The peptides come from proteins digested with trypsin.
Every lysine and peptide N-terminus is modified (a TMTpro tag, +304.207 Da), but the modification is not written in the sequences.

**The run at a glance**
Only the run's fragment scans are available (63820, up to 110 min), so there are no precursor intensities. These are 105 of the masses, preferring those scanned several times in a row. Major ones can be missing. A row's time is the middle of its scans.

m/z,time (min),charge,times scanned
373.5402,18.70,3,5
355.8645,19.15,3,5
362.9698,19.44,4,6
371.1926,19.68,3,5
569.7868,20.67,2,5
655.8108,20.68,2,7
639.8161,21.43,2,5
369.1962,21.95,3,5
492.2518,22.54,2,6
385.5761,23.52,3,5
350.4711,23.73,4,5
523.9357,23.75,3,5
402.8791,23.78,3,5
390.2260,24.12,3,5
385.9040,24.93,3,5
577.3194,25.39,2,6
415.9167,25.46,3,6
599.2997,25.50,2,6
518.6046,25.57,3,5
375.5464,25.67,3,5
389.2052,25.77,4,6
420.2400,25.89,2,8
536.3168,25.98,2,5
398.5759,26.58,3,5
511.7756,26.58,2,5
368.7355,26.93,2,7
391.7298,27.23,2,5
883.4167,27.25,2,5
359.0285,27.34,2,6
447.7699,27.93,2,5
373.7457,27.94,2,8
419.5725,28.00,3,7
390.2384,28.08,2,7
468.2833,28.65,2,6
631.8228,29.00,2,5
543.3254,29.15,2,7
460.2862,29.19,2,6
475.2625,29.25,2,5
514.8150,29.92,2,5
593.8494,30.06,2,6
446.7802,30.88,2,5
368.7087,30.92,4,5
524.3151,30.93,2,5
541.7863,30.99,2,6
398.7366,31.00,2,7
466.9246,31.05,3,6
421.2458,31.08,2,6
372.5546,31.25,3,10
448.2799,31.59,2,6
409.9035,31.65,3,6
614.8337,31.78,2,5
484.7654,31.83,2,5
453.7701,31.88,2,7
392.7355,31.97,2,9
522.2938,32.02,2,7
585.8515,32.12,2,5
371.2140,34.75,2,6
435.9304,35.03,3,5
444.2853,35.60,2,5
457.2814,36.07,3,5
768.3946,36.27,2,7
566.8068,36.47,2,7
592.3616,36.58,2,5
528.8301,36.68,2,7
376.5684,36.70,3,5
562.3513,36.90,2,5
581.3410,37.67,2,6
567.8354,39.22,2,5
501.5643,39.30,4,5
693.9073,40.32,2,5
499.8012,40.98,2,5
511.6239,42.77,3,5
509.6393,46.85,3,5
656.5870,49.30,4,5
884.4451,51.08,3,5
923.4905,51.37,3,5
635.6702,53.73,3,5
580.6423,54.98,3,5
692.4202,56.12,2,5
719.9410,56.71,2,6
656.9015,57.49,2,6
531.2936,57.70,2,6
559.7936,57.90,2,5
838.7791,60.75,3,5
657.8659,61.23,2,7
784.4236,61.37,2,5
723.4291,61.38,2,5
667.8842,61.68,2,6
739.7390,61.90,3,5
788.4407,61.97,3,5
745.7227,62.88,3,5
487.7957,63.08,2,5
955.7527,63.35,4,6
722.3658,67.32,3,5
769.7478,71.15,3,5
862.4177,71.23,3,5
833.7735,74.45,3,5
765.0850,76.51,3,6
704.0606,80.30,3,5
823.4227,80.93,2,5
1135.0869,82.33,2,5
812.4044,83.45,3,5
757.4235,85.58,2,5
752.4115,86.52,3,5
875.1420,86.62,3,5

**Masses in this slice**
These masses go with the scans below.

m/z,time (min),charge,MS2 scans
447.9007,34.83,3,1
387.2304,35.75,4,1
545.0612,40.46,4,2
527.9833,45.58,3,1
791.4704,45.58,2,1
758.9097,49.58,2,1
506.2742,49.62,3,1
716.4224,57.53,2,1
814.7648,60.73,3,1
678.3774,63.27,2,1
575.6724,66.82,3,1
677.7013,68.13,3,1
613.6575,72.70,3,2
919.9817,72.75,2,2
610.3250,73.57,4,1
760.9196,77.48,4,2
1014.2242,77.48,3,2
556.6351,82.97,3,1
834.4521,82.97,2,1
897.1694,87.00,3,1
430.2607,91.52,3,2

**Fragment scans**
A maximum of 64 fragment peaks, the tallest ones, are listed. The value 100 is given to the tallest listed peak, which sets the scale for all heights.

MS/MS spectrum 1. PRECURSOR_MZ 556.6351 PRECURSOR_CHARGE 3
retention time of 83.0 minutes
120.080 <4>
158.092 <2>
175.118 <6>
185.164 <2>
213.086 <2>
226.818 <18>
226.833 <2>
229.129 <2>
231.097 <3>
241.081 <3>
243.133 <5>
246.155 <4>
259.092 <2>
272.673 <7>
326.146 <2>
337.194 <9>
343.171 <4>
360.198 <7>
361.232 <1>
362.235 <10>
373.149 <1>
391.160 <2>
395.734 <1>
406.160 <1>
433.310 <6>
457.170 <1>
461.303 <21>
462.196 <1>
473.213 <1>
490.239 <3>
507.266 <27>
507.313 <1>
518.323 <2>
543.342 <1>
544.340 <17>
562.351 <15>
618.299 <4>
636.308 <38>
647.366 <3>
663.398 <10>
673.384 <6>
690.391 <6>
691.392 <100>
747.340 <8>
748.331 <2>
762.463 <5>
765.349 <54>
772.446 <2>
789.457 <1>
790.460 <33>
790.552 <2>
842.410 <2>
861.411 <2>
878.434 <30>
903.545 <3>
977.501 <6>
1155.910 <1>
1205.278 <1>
Sequences that fit:
1. GVTEVLEEFNAR | firm, 99%
Peaks accounted for: 175.118 [y1] | 246.155 [y2] | 360.198 [y3] | 507.266 [y4] | 636.308 [y5] | 765.349 [y6] | 878.434 [y7] | 977.501 [y8] | 362.235 [b1] | 461.303 [b2] | 562.351 [b3] | 691.392 [b4] | 790.460 [b5] | 903.545 [b6] | 158.092 [y1-NH3] | 229.129 [y2-NH3] | 343.171 [y3-NH3] | 490.239 [y4-NH3] | 618.299 [y5-H2O] | 747.340 [y6-H2O] | 748.331 [y6-NH3] | 861.411 [y7-NH3] | 544.340 [b3-H2O] | 673.384 [b4-H2O] | 772.446 [b5-H2O] | 433.310 [a2] | 663.398 [a4] | 762.463 [a5] | 213.086 [TE-H2O internal] | 231.097 [TE internal] | 241.081 [EE-H2O internal] | 243.133 [LE internal] | 259.092 [EE internal] | 373.149 [EFN-H2O internal] | 391.160 [EFN internal] | 406.160 [EEF internal] | 462.196 [EFNA internal] | 120.080 [Imm-F]

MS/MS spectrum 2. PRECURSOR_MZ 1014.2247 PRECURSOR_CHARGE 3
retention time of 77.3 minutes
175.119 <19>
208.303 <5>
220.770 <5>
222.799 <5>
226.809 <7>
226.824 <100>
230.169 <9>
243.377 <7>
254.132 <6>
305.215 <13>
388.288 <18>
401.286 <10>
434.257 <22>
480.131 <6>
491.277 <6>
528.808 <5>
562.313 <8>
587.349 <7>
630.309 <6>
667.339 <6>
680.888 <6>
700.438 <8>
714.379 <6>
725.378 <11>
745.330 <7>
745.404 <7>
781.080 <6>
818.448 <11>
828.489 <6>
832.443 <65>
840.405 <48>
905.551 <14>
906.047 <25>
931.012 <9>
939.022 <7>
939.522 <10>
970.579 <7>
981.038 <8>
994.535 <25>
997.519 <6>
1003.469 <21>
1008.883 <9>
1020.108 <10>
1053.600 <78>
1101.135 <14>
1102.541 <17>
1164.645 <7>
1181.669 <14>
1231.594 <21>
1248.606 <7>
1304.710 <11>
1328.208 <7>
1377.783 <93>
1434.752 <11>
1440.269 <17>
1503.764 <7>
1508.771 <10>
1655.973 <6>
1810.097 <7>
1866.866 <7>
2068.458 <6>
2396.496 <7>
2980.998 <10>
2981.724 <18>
Sequences that fit:
1. EGAYDYVEKPVQPQQLAEIVR | firm, 99%
Peaks accounted for: 175.119 [y1] | 587.349 [y5] | 700.438 [y6] | 828.489 [y7] | 1053.600 [y9] | 1181.669 [y10] | 1377.783 [y12] | 1810.097 [y13] | 905.551 [y13++] | 1101.135 [y16++] | 434.257 [b1] | 491.277 [b2] | 562.313 [b3] | 725.378 [b4] | 840.405 [b5] | 1003.469 [b6] | 1102.541 [b7] | 1231.594 [b8] | 832.443 [b9++] | 994.535 [b12++] | 939.522 [y8-NH3] | 1164.645 [y10-NH3] | 680.888 [y12-NH3++] | 667.339 [PQQLAE internal] | 305.215 [whole tag] | 906.047 [y13++ 13C]

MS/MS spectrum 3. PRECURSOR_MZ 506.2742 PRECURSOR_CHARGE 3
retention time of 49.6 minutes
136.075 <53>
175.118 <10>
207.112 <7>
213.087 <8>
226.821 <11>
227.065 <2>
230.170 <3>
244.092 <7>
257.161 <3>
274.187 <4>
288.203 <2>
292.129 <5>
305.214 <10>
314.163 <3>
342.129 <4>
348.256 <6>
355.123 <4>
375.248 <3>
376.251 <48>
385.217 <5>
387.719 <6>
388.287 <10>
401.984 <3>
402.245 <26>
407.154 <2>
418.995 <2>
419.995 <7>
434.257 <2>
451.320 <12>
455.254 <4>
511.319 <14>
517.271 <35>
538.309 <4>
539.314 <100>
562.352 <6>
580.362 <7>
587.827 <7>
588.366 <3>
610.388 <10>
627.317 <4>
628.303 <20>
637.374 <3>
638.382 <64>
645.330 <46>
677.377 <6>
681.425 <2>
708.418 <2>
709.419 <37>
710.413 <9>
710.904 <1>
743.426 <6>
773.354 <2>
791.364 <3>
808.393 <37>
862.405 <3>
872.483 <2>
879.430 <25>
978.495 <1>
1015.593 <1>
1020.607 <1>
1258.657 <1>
Sequences that fit:
1. AYVAYQDQVR | firm, 99%
Peaks accounted for: 175.118 [y1] | 274.187 [y2] | 402.245 [y3] | 517.271 [y4] | 645.330 [y5] | 808.393 [y6] | 879.430 [y7] | 978.495 [y8] | 376.251 [b1] | 539.314 [b2] | 638.382 [b3] | 709.419 [b4] | 872.483 [b5] | 257.161 [y2-NH3] | 385.217 [y3-NH3] | 627.317 [y5-H2O] | 628.303 [y5-NH3] | 314.163 [y5-H2O++] | 791.364 [y6-NH3] | 862.405 [y7-NH3] | 348.256 [a1] | 511.319 [a2] | 610.388 [a3] | 681.425 [a4] | 244.092 [QD internal] | 292.129 [YQ internal] | 407.154 [YQD internal] | 136.075 [Imm-Y] | 305.214 [whole tag]

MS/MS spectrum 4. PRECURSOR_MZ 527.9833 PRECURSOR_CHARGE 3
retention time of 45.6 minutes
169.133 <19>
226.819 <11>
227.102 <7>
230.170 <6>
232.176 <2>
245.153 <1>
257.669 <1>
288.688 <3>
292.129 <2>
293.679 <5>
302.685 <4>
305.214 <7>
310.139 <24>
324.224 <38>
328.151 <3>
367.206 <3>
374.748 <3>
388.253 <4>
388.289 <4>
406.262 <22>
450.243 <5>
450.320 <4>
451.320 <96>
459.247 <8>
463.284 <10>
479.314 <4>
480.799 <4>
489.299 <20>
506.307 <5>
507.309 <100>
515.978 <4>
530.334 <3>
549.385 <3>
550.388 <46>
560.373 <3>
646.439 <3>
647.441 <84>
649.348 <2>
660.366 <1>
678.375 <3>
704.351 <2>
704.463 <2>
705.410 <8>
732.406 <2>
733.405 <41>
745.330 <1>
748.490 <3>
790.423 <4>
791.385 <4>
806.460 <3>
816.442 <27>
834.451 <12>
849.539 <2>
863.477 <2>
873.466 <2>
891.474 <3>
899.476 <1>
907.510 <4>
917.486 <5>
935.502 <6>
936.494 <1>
Sequences that fit:
1. TTPETTPVK | firm, 99%
Peaks accounted for: 451.320 [y1] | 550.388 [y2] | 647.441 [y3] | 324.224 [y3++] | 748.490 [y4] | 374.748 [y4++] | 849.539 [y5] | 406.262 [b1] | 507.309 [b2] | 733.405 [b4] | 834.451 [b5] | 935.502 [b6] | 489.299 [b2-H2O] | 816.442 [b5-H2O] | 917.486 [b6-H2O] | 479.314 [a2] | 705.410 [a4] | 806.460 [a5] | 907.510 [a6] | 227.102 [PE internal] | 310.139 [TPE-H2O internal] | 328.151 [TPE internal] | 305.214 [whole tag]

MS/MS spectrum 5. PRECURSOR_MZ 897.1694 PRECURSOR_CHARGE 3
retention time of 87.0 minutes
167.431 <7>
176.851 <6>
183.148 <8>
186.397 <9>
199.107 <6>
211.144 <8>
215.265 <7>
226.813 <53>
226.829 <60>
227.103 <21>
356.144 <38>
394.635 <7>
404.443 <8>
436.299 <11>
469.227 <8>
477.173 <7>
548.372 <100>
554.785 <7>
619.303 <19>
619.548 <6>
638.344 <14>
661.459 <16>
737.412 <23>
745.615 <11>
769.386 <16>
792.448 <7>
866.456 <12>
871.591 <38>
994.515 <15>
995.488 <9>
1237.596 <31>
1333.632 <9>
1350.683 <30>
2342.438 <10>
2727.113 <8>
Sequences that fit:
1. EGFVEQNEIPEELPLLPK | firm, 99%
Peaks accounted for: 548.372 [y2] | 661.459 [y3] | 871.591 [y5] | 436.299 [y5++] | 638.344 [b3] | 737.412 [b4] | 866.456 [b5] | 994.515 [b6] | 1237.596 [b8] | 1350.683 [b9] | 183.148 [IP-CO internal] | 199.107 [PE-CO internal] | 211.144 [IP internal] | 227.103 [PE internal] | 356.144 [PEE internal] | 469.227 [EIPE internal]

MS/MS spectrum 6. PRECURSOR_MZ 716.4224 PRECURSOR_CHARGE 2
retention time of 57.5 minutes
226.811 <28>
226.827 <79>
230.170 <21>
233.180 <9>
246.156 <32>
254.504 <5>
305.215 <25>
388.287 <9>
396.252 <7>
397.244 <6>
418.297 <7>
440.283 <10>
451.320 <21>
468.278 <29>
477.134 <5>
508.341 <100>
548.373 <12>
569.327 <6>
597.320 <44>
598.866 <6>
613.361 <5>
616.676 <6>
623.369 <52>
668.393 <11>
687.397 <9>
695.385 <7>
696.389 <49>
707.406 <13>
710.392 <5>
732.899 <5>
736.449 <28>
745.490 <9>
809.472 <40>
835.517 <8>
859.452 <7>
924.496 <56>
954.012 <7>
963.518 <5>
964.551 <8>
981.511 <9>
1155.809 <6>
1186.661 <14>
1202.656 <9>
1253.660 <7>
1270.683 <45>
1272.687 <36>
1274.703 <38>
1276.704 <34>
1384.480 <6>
Sequences that fit:
1. YEVLN(+0.98)GK | firm, 99%
Peaks accounted for: 451.320 [y1] | 508.341 [y2] | 623.369 [y3] | 736.449 [y4] | 835.517 [y5] | 468.278 [b1] | 597.320 [b2] | 696.389 [b3] | 809.472 [b4] | 924.496 [b5] | 981.511 [b6] | 963.518 [b6-H2O] | 440.283 [a1] | 569.327 [a2] | 668.393 [a3] | 305.215 [whole tag]

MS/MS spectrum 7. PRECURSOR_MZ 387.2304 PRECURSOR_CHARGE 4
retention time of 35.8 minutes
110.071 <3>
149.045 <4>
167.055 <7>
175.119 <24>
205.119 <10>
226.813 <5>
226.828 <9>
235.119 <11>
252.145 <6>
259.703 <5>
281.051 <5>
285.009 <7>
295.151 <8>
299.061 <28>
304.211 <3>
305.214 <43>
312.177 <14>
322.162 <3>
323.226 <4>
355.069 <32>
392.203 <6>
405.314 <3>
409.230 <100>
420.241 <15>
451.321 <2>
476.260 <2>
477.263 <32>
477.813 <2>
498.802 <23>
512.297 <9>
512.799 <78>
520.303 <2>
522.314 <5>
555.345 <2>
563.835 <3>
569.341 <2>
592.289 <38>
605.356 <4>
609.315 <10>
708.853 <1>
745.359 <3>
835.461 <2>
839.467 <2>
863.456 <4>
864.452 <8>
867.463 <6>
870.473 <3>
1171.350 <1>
Sequences that fit:
1. DGDKLPHR | firm, 99%
Peaks accounted for: 175.119 [y1] | 312.177 [y2] | 409.230 [y3] | 205.119 [y3++] | 522.314 [y4] | 477.813 [y5++] | 563.835 [y7++] | 420.241 [b1] | 477.263 [b2] | 592.289 [b3] | 512.799 [b4++] | 569.341 [b5++] | 295.151 [y2-NH3] | 392.203 [y3-NH3] | 235.119 [PH internal] | 605.356 [GDK internal] | 110.071 [Imm-H] | 305.214 [whole tag]

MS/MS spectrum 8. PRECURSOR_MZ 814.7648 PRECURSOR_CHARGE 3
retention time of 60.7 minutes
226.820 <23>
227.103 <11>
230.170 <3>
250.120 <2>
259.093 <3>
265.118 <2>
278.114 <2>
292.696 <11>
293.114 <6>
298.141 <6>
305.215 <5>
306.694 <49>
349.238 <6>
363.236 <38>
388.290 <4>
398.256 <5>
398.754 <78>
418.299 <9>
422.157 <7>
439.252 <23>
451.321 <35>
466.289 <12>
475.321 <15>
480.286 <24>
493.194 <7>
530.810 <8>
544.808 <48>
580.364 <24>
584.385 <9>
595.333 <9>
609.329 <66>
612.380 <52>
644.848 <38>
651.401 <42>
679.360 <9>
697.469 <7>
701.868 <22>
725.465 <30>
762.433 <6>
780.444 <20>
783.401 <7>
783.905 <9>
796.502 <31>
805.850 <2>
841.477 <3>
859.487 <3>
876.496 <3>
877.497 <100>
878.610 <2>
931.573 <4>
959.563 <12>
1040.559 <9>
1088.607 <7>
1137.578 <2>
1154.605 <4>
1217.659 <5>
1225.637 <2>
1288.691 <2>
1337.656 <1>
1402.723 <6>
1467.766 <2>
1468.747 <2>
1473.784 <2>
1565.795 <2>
Sequences that fit:
1. IGHIAYEEANYPEAEK | firm, 99%
Peaks accounted for: 451.321 [y1] | 580.364 [y2] | 651.401 [y3] | 780.444 [y4] | 877.497 [y5] | 439.252 [y5++] | 1040.559 [y6] | 1154.605 [y7] | 1225.637 [y8] | 418.299 [b1] | 475.321 [b2] | 612.380 [b3] | 306.694 [b3++] | 725.465 [b4] | 363.236 [b4++] | 796.502 [b5] | 398.754 [b5++] | 959.563 [b6] | 480.286 [b6++] | 1088.607 [b7] | 544.808 [b7++] | 1217.659 [b8] | 609.329 [b8++] | 1288.691 [b9] | 644.848 [b9++] | 1402.723 [b10] | 701.868 [b10++] | 1565.795 [b11] | 783.401 [b11++] | 762.433 [y4-H2O] | 859.487 [y5-H2O] | 1137.578 [y7-NH3] | 1337.656 [y9-NH3] | 584.385 [a3] | 697.469 [a4] | 931.573 [a6] | 227.103 [PE internal] | 250.120 [NY-CO internal] | 259.093 [EE internal] | 265.118 [YE-CO internal] | 278.114 [NY internal] | 293.114 [YE internal] | 298.141 [PEA internal] | 422.157 [YEE internal] | 493.194 [AYEE internal] | 305.215 [whole tag] | 783.905 [b11++ 13C]

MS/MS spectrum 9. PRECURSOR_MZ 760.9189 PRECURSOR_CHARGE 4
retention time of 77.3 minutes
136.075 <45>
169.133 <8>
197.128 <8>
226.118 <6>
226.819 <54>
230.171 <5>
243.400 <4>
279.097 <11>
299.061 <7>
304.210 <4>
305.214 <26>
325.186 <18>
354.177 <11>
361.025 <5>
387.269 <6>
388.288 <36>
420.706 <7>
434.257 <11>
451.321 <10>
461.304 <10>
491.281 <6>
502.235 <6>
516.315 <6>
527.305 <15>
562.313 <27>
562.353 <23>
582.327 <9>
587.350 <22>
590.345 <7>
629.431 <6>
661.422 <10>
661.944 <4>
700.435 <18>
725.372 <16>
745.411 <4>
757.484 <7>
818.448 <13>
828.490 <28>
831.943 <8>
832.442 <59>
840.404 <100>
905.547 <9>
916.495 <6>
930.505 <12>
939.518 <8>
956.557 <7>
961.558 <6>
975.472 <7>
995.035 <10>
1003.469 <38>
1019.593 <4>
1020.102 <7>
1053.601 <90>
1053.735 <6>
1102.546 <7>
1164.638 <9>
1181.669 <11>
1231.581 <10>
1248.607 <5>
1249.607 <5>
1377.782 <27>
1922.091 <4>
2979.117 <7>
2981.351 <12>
The same neutral mass as scan 2, in a different charge state and at about the same time. Recurring here: scan 2's b9++, y5, y6, y7, y9, y10, y12 and y13++.
Sequences that fit:
1. EGAYDYVEKPVQPQQLAEIVR | firm, 99%
Peaks accounted for: 387.269 [y3] | 516.315 [y4] | 587.350 [y5] | 700.435 [y6] | 828.490 [y7] | 956.557 [y8] | 1053.601 [y9] | 527.305 [y9++] | 1181.669 [y10] | 1377.782 [y12] | 905.547 [y13++] | 1019.593 [y15++] | 434.257 [b1] | 491.281 [b2] | 562.313 [b3] | 725.372 [b4] | 840.404 [b5] | 1003.469 [b6] | 1102.546 [b7] | 1231.581 [b8] | 832.442 [b9++] | 930.505 [b11++] | 939.518 [y8-NH3] | 1164.638 [y10-NH3] | 582.327 [y10-H2O++] | 1922.091 [y14-NH3] | 961.558 [y14-NH3++] | 975.472 [a6] | 169.133 [PV-CO internal] | 197.128 [PV internal] | 226.118 [QP internal] | 279.097 [YD internal] | 325.186 [PVQ internal] | 354.177 [QPQ internal] | 562.353 [EK internal] | 629.431 [KPV internal] | 661.422 [VEK internal] | 757.484 [KPVQ internal] | 136.075 [Imm-Y] | 305.214 [whole tag] | 1020.102 [y15++ 13C]

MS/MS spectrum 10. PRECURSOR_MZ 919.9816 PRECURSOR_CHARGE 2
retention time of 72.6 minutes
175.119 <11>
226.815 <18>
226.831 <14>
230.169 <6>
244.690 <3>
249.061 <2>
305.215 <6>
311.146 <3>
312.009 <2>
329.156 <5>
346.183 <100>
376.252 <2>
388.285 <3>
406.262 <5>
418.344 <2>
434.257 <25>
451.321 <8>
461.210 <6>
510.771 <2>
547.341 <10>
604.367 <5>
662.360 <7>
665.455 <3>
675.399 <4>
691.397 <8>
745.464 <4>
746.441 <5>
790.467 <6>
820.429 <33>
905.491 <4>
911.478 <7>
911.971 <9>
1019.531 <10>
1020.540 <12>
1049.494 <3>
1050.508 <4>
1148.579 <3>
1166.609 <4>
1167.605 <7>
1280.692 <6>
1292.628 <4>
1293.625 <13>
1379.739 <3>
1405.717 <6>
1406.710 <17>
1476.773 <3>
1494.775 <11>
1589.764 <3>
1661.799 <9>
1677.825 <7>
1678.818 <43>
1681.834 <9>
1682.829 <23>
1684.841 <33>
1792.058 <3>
Sequences that fit:
1. ELGSVNDFIVDGNR | firm, 99%
Peaks accounted for: 175.119 [y1] | 346.183 [y3] | 461.210 [y4] | 820.429 [y7] | 1049.494 [y9] | 1148.579 [y10] | 1292.628 [y12] | 1405.717 [y13] | 434.257 [b1] | 547.341 [b2] | 604.367 [b3] | 691.397 [b4] | 790.467 [b5] | 1019.531 [b7] | 1166.609 [b8] | 329.156 [y3-NH3] | 1476.773 [b11-NH3] | 406.262 [a1] | 911.478 [p-NH3++] | 305.215 [whole tag] | 1020.540 [b7 13C]

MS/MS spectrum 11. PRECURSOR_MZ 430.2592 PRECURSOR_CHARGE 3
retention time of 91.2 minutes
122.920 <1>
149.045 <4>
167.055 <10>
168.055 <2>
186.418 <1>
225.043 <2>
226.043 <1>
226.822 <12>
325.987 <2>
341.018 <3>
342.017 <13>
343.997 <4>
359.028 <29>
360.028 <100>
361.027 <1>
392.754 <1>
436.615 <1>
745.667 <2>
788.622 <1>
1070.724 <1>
Sequences that fit: unidentified

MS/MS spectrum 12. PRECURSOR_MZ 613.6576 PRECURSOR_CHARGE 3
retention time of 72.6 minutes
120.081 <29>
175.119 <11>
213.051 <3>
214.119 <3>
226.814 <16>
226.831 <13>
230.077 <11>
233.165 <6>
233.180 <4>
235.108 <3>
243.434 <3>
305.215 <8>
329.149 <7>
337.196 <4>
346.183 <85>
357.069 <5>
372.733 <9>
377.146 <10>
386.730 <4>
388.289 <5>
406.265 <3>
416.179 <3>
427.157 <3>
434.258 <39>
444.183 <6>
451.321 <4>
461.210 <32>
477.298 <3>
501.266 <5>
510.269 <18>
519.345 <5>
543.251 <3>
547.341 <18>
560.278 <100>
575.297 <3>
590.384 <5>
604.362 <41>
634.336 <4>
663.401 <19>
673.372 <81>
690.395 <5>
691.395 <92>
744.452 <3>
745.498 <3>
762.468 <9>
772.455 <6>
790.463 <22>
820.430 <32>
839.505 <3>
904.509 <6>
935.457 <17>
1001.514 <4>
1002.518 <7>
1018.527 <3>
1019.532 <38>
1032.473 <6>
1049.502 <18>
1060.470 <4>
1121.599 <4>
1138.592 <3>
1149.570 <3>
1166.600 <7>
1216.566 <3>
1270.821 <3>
The same neutral mass as scan 10, at another charge and at about the same time. Shared peaks include scan 10's b5, b7, b8, y1, y3, y4, y7 and y9.
Sequences that fit:
1. ELGSVNDFIVDGNR | firm, 99%
Peaks accounted for: 175.119 [y1] | 346.183 [y3] | 461.210 [y4] | 560.278 [y5] | 820.430 [y7] | 935.457 [y8] | 1049.502 [y9] | 434.258 [b1] | 547.341 [b2] | 604.362 [b3] | 691.395 [b4] | 790.463 [b5] | 904.509 [b6] | 1019.532 [b7] | 1166.600 [b8] | 444.183 [y4-NH3] | 543.251 [y5-NH3] | 1032.473 [y9-NH3] | 772.455 [b5-H2O] | 1001.514 [b7-H2O] | 1149.570 [b8-NH3] | 406.265 [a1] | 519.345 [a2] | 663.401 [a4] | 762.468 [a5] | 214.119 [VN internal] | 230.077 [ND internal] | 377.146 [NDF internal] | 416.179 [SVND internal] | 120.081 [Imm-F] | 305.215 [whole tag]

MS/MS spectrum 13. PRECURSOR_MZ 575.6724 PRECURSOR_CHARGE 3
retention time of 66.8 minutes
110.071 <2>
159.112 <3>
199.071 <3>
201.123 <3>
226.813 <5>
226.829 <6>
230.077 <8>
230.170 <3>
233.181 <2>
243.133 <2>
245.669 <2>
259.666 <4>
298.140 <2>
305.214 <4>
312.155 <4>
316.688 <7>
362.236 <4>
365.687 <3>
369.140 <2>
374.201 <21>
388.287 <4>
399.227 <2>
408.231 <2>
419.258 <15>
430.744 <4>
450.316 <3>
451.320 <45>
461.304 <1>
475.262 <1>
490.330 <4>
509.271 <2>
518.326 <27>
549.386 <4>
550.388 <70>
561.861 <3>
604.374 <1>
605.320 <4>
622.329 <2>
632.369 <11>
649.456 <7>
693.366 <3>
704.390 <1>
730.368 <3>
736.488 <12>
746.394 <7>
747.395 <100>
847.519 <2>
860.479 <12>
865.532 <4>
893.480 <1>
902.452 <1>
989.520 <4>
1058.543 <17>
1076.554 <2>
Sequences that fit:
1. GGVNDLESVVK | firm, 99%
Peaks accounted for: 451.320 [y1] | 550.388 [y2] | 649.456 [y3] | 736.488 [y4] | 865.532 [y5] | 362.236 [b1] | 419.258 [b2] | 518.326 [b3] | 632.369 [b4] | 747.395 [b5] | 860.479 [b6] | 989.520 [b7] | 1076.554 [b8] | 847.519 [y5-H2O] | 730.368 [b5-NH3] | 1058.543 [b8-H2O] | 490.330 [a3] | 604.374 [a4] | 230.077 [ND internal] | 243.133 [LE internal] | 305.214 [whole tag]
Likely interfering peptide: DANVESLAFATGAR/3 at m/z 575.97, with 475.262 [y5] | 605.320 [b3] | 622.329 [y6] | 693.366 [y7] | 704.390 [b4] | 893.480 [y9]

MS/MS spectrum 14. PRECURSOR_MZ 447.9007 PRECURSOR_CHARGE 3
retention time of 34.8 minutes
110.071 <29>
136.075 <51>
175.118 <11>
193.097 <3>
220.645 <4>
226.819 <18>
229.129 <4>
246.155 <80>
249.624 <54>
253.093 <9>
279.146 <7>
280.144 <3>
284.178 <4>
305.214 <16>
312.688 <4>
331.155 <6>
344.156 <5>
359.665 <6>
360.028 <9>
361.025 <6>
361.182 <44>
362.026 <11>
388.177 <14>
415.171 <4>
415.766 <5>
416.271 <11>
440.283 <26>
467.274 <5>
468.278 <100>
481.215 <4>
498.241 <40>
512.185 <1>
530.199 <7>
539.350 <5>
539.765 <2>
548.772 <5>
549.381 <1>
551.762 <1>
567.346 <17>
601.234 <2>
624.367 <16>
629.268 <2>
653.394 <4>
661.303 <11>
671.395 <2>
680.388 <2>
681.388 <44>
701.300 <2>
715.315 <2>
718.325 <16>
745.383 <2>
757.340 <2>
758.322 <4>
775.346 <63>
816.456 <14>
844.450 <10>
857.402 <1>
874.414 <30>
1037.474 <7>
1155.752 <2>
Sequences that fit:
1. YVGGYHDAR | firm, 99%
Peaks accounted for: 175.118 [y1] | 246.155 [y2] | 361.182 [y3] | 498.241 [y4] | 249.624 [y4++] | 661.303 [y5] | 331.155 [y5++] | 718.325 [y6] | 359.665 [y6++] | 775.346 [y7] | 388.177 [y7++] | 874.414 [y8] | 468.278 [b1] | 567.346 [b2] | 624.367 [b3] | 681.388 [b4] | 844.450 [b5] | 548.772 [b7++] | 229.129 [y2-NH3] | 344.156 [y3-NH3] | 481.215 [y4-NH3] | 701.300 [y6-NH3] | 757.340 [y7-H2O] | 758.322 [y7-NH3] | 539.765 [b7-H2O++] | 440.283 [a1] | 539.350 [a2] | 653.394 [a4] | 816.456 [a5] | 253.093 [HD internal] | 415.171 [GGYH internal] | 110.071 [Imm-H] | 136.075 [Imm-Y] | 305.214 [whole tag]

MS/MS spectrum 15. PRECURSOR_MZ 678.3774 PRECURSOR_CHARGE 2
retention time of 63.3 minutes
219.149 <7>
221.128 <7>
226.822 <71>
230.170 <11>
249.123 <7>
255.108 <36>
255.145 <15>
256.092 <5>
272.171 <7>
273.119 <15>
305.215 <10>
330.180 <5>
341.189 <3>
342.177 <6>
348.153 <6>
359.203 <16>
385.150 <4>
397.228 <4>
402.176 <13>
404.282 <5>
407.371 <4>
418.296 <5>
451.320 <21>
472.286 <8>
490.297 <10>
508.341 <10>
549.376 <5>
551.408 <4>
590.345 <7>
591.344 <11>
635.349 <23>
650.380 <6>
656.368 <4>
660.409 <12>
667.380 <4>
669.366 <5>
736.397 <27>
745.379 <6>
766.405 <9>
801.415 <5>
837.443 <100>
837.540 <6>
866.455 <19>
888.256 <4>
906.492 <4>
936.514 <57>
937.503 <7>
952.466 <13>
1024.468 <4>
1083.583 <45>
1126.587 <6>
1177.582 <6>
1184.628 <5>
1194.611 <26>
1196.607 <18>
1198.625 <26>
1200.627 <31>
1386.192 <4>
Sequences that fit:
1. VGEFEITTR | good, 90%
Peaks accounted for: 490.297 [y4] | 766.405 [y6] | 952.466 [y8] | 404.282 [b1] | 590.345 [b3] | 866.455 [b5] | 359.203 [y3-H2O] | 472.286 [y4-H2O] | 669.366 [p-H2O++] | 305.215 [whole tag]

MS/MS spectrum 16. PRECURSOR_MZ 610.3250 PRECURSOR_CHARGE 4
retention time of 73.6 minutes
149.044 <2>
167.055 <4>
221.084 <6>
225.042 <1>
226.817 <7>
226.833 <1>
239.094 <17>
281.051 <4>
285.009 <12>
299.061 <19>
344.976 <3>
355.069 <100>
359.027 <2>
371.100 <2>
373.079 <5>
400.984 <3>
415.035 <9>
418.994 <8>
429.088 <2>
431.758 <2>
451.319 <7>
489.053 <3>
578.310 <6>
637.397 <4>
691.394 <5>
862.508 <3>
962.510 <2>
Sequences that fit:
1. ASDLVDGLGESNNPQWK | good, 90%
Peaks accounted for: 451.319 [y1] | 637.397 [y2] | 862.508 [y4] | 431.758 [y4++] | 578.310 [b3] | 691.394 [b4] | 962.510 [b7]

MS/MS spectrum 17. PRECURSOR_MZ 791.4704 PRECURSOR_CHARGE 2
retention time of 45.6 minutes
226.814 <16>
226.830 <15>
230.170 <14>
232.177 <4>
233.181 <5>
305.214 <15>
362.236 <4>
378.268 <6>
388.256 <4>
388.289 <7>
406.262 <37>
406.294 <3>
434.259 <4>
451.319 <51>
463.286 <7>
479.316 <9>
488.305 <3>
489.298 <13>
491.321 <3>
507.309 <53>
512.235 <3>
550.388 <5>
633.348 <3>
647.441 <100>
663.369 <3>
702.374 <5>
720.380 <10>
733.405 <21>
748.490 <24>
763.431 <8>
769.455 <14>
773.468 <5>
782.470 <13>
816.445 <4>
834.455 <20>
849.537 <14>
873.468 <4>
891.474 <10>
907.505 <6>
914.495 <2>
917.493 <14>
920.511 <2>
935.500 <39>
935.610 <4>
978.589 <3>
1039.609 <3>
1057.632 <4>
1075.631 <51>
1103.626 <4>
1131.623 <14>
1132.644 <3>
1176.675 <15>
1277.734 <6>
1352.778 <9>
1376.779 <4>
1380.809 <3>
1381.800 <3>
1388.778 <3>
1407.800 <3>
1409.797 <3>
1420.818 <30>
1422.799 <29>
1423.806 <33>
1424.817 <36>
Same neutral mass as scan 4, at another charge and at about the same time. Shared peaks include that scan's b4, b5, b6, y1, y2, y3, y4 and y5.
Sequences that fit:
1. TTPETTPVK | firm, 99%
Peaks accounted for: 451.319 [y1] | 550.388 [y2] | 647.441 [y3] | 748.490 [y4] | 849.537 [y5] | 1075.631 [y7] | 1176.675 [y8] | 406.262 [b1] | 507.309 [b2] | 733.405 [b4] | 834.455 [b5] | 935.500 [b6] | 1131.623 [b8] | 489.298 [b2-H2O] | 816.445 [b5-H2O] | 917.493 [b6-H2O] | 378.268 [a1] | 479.316 [a2] | 907.505 [a6] | 1103.626 [a8] | 782.470 [p-H2O++] | 305.214 [whole tag]

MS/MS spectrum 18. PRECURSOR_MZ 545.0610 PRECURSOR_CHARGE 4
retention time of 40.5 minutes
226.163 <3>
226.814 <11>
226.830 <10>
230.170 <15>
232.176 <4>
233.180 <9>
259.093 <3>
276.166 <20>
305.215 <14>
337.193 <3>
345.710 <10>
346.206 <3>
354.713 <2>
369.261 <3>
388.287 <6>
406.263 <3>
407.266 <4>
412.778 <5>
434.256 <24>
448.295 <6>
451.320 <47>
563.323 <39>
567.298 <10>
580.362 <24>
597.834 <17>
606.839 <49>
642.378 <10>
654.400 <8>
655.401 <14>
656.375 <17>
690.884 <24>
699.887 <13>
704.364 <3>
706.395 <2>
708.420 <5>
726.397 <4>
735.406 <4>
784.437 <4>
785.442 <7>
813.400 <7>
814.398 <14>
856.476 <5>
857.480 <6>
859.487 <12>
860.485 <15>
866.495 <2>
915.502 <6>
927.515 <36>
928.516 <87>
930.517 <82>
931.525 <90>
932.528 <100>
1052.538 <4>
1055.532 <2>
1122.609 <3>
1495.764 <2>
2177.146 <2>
Sequences that fit:
1. KSADDSVSAQEK | firm, 99%
Peaks accounted for: 451.320 [y1] | 226.163 [y1++] | 580.362 [y2] | 708.420 [y3] | 354.713 [y3++] | 866.495 [y5] | 369.261 [b1++] | 412.778 [b2++] | 448.295 [b3++] | 563.323 [b5++] | 606.839 [b6++] | 656.375 [b7++] | 699.887 [b8++] | 735.406 [b9++] | 345.710 [y3-H2O++] | 597.834 [b6-H2O++] | 690.884 [b8-H2O++] | 726.397 [b9-H2O++] | 305.215 [whole tag]

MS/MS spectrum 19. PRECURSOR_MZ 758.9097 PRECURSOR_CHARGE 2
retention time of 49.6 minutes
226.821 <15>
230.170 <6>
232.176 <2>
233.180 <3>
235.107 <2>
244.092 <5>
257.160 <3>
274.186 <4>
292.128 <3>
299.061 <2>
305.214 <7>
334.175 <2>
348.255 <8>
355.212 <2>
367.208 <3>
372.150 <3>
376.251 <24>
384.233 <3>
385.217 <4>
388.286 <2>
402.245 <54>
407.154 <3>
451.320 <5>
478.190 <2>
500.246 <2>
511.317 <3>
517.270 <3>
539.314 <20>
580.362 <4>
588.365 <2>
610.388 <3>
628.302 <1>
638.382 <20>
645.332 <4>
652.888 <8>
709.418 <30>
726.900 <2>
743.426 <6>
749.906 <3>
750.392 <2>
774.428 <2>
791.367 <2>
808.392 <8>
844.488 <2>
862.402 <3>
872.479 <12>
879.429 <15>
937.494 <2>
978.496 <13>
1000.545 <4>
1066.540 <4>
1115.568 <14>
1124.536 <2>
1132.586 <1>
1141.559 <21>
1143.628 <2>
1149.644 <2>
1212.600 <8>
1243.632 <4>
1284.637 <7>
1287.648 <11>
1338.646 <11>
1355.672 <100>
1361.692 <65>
The same neutral mass as scan 3, in a different charge state and at about the same time. Recurring here: scan 3's b5, y2, y3, y4, y5, y6, y7 and y8.
Sequences that fit:
1. AYVAYQDQVR | firm, 99%
Peaks accounted for: 274.186 [y2] | 402.245 [y3] | 517.270 [y4] | 645.332 [y5] | 808.392 [y6] | 879.429 [y7] | 978.496 [y8] | 1141.559 [y9] | 376.251 [b1] | 539.314 [b2] | 638.382 [b3] | 709.418 [b4] | 872.479 [b5] | 1000.545 [b6] | 1115.568 [b7] | 1243.632 [b8] | 257.160 [y2-NH3] | 384.233 [y3-H2O] | 385.217 [y3-NH3] | 500.246 [y4-NH3] | 628.302 [y5-NH3] | 791.367 [y6-NH3] | 862.402 [y7-NH3] | 1124.536 [y9-NH3] | 348.255 [a1] | 511.317 [a2] | 610.388 [a3] | 844.488 [a5] | 749.906 [p-H2O++] | 750.392 [p-NH3++] | 235.107 [AY internal] | 244.092 [QD internal] | 292.128 [YQ internal] | 334.175 [YVA internal] | 372.150 [QDQ internal] | 407.154 [YQD internal] | 478.190 [AYQD internal] | 305.214 [whole tag]

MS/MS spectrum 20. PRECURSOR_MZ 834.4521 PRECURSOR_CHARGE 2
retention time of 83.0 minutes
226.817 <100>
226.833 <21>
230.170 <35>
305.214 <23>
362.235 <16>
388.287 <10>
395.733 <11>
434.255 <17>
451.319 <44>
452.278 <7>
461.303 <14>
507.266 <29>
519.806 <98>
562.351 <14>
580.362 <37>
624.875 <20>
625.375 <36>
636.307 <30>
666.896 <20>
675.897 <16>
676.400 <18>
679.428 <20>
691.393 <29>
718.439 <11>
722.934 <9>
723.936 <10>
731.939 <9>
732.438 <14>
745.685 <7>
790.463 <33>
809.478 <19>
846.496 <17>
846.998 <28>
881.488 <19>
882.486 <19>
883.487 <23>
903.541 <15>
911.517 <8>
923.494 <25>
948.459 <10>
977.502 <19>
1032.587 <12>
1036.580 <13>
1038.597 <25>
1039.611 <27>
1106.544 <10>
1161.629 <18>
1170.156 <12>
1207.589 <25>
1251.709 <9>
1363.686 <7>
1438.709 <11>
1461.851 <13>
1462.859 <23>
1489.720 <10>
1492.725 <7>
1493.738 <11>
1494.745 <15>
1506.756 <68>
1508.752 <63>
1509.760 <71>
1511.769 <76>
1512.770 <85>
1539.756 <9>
Same neutral mass as scan 1, in a different charge state and at about the same time. Shared peaks include that scan's b2, b3, b4, b5, b6, y4, y5 and y8.
Sequences that fit:
1. GVTEVLEEFNAR | firm, 99%
Peaks accounted for: 507.266 [y4] | 636.307 [y5] | 977.502 [y8] | 1106.544 [y9] | 1207.589 [y10] | 362.235 [b1] | 461.303 [b2] | 562.351 [b3] | 691.393 [b4] | 790.463 [b5] | 903.541 [b6] | 1032.587 [b7] | 1161.629 [b8] | 305.214 [whole tag]

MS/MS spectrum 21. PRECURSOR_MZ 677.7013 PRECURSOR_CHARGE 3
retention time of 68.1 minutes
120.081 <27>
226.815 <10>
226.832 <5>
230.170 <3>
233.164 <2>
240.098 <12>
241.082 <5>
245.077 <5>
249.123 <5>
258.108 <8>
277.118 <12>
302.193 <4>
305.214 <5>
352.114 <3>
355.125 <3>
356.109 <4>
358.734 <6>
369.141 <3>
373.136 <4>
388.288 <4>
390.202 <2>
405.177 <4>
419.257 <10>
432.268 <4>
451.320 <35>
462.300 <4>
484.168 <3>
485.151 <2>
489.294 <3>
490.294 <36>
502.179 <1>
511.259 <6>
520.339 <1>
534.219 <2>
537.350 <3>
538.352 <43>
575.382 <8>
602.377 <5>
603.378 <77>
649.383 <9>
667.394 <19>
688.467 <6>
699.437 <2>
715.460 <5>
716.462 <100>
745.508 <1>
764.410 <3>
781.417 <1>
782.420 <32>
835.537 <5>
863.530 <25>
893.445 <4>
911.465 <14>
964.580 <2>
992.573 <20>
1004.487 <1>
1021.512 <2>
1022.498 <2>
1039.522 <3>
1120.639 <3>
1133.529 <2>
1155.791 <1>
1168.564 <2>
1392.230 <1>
Sequences that fit:
1. NALLFEQEDESK | firm, 99%
Peaks accounted for: 451.320 [y1] | 538.352 [y2] | 667.394 [y3] | 782.420 [y4] | 911.465 [y5] | 1039.522 [y6] | 1168.564 [y7] | 419.257 [b1] | 490.294 [b2] | 603.378 [b3] | 716.462 [b4] | 863.530 [b5] | 992.573 [b6] | 1120.639 [b7] | 520.339 [y2-H2O] | 649.383 [y3-H2O] | 764.410 [y4-H2O] | 893.445 [y5-H2O] | 1021.512 [y6-H2O] | 1022.498 [y6-NH3] | 511.259 [y6-H2O++] | 699.437 [b4-NH3] | 462.300 [a2] | 575.382 [a3] | 688.467 [a4] | 835.537 [a5] | 964.580 [a6] | 240.098 [EQ-H2O internal] | 245.077 [ED internal] | 249.123 [FE-CO internal] | 258.108 [EQ internal] | 277.118 [FE internal] | 355.125 [QED-H2O internal] | 373.136 [QED internal] | 390.202 [LFE internal] | 405.177 [FEQ internal] | 502.179 [EQED internal] | 534.219 [FEQE internal] | 120.081 [Imm-F] | 305.214 [whole tag]

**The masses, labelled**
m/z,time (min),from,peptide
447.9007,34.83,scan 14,YVGGYHDAR
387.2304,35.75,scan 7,DGDKLPHR
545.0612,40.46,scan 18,KSADDSVSAQEK
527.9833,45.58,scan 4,TTPETTPVK
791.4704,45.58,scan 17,TTPETTPVK
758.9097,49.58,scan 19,AYVAYQDQVR
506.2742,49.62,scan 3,AYVAYQDQVR
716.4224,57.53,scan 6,YEVLN(+0.98)GK
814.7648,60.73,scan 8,IGHIAYEEANYPEAEK
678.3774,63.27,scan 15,VGEFEITTR
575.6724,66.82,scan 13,GGVNDLESVVK
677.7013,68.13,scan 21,NALLFEQEDESK
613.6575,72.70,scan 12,ELGSVNDFIVDGNR
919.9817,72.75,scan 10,ELGSVNDFIVDGNR
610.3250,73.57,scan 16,ASDLVDGLGESNNPQWK
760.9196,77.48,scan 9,EGAYDYVEKPVQPQQLAEIVR
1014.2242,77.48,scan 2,EGAYDYVEKPVQPQQLAEIVR
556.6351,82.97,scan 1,GVTEVLEEFNAR
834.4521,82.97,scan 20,GVTEVLEEFNAR
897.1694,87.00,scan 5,EGFVEQNEIPEELPLLPK
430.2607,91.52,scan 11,unlabelled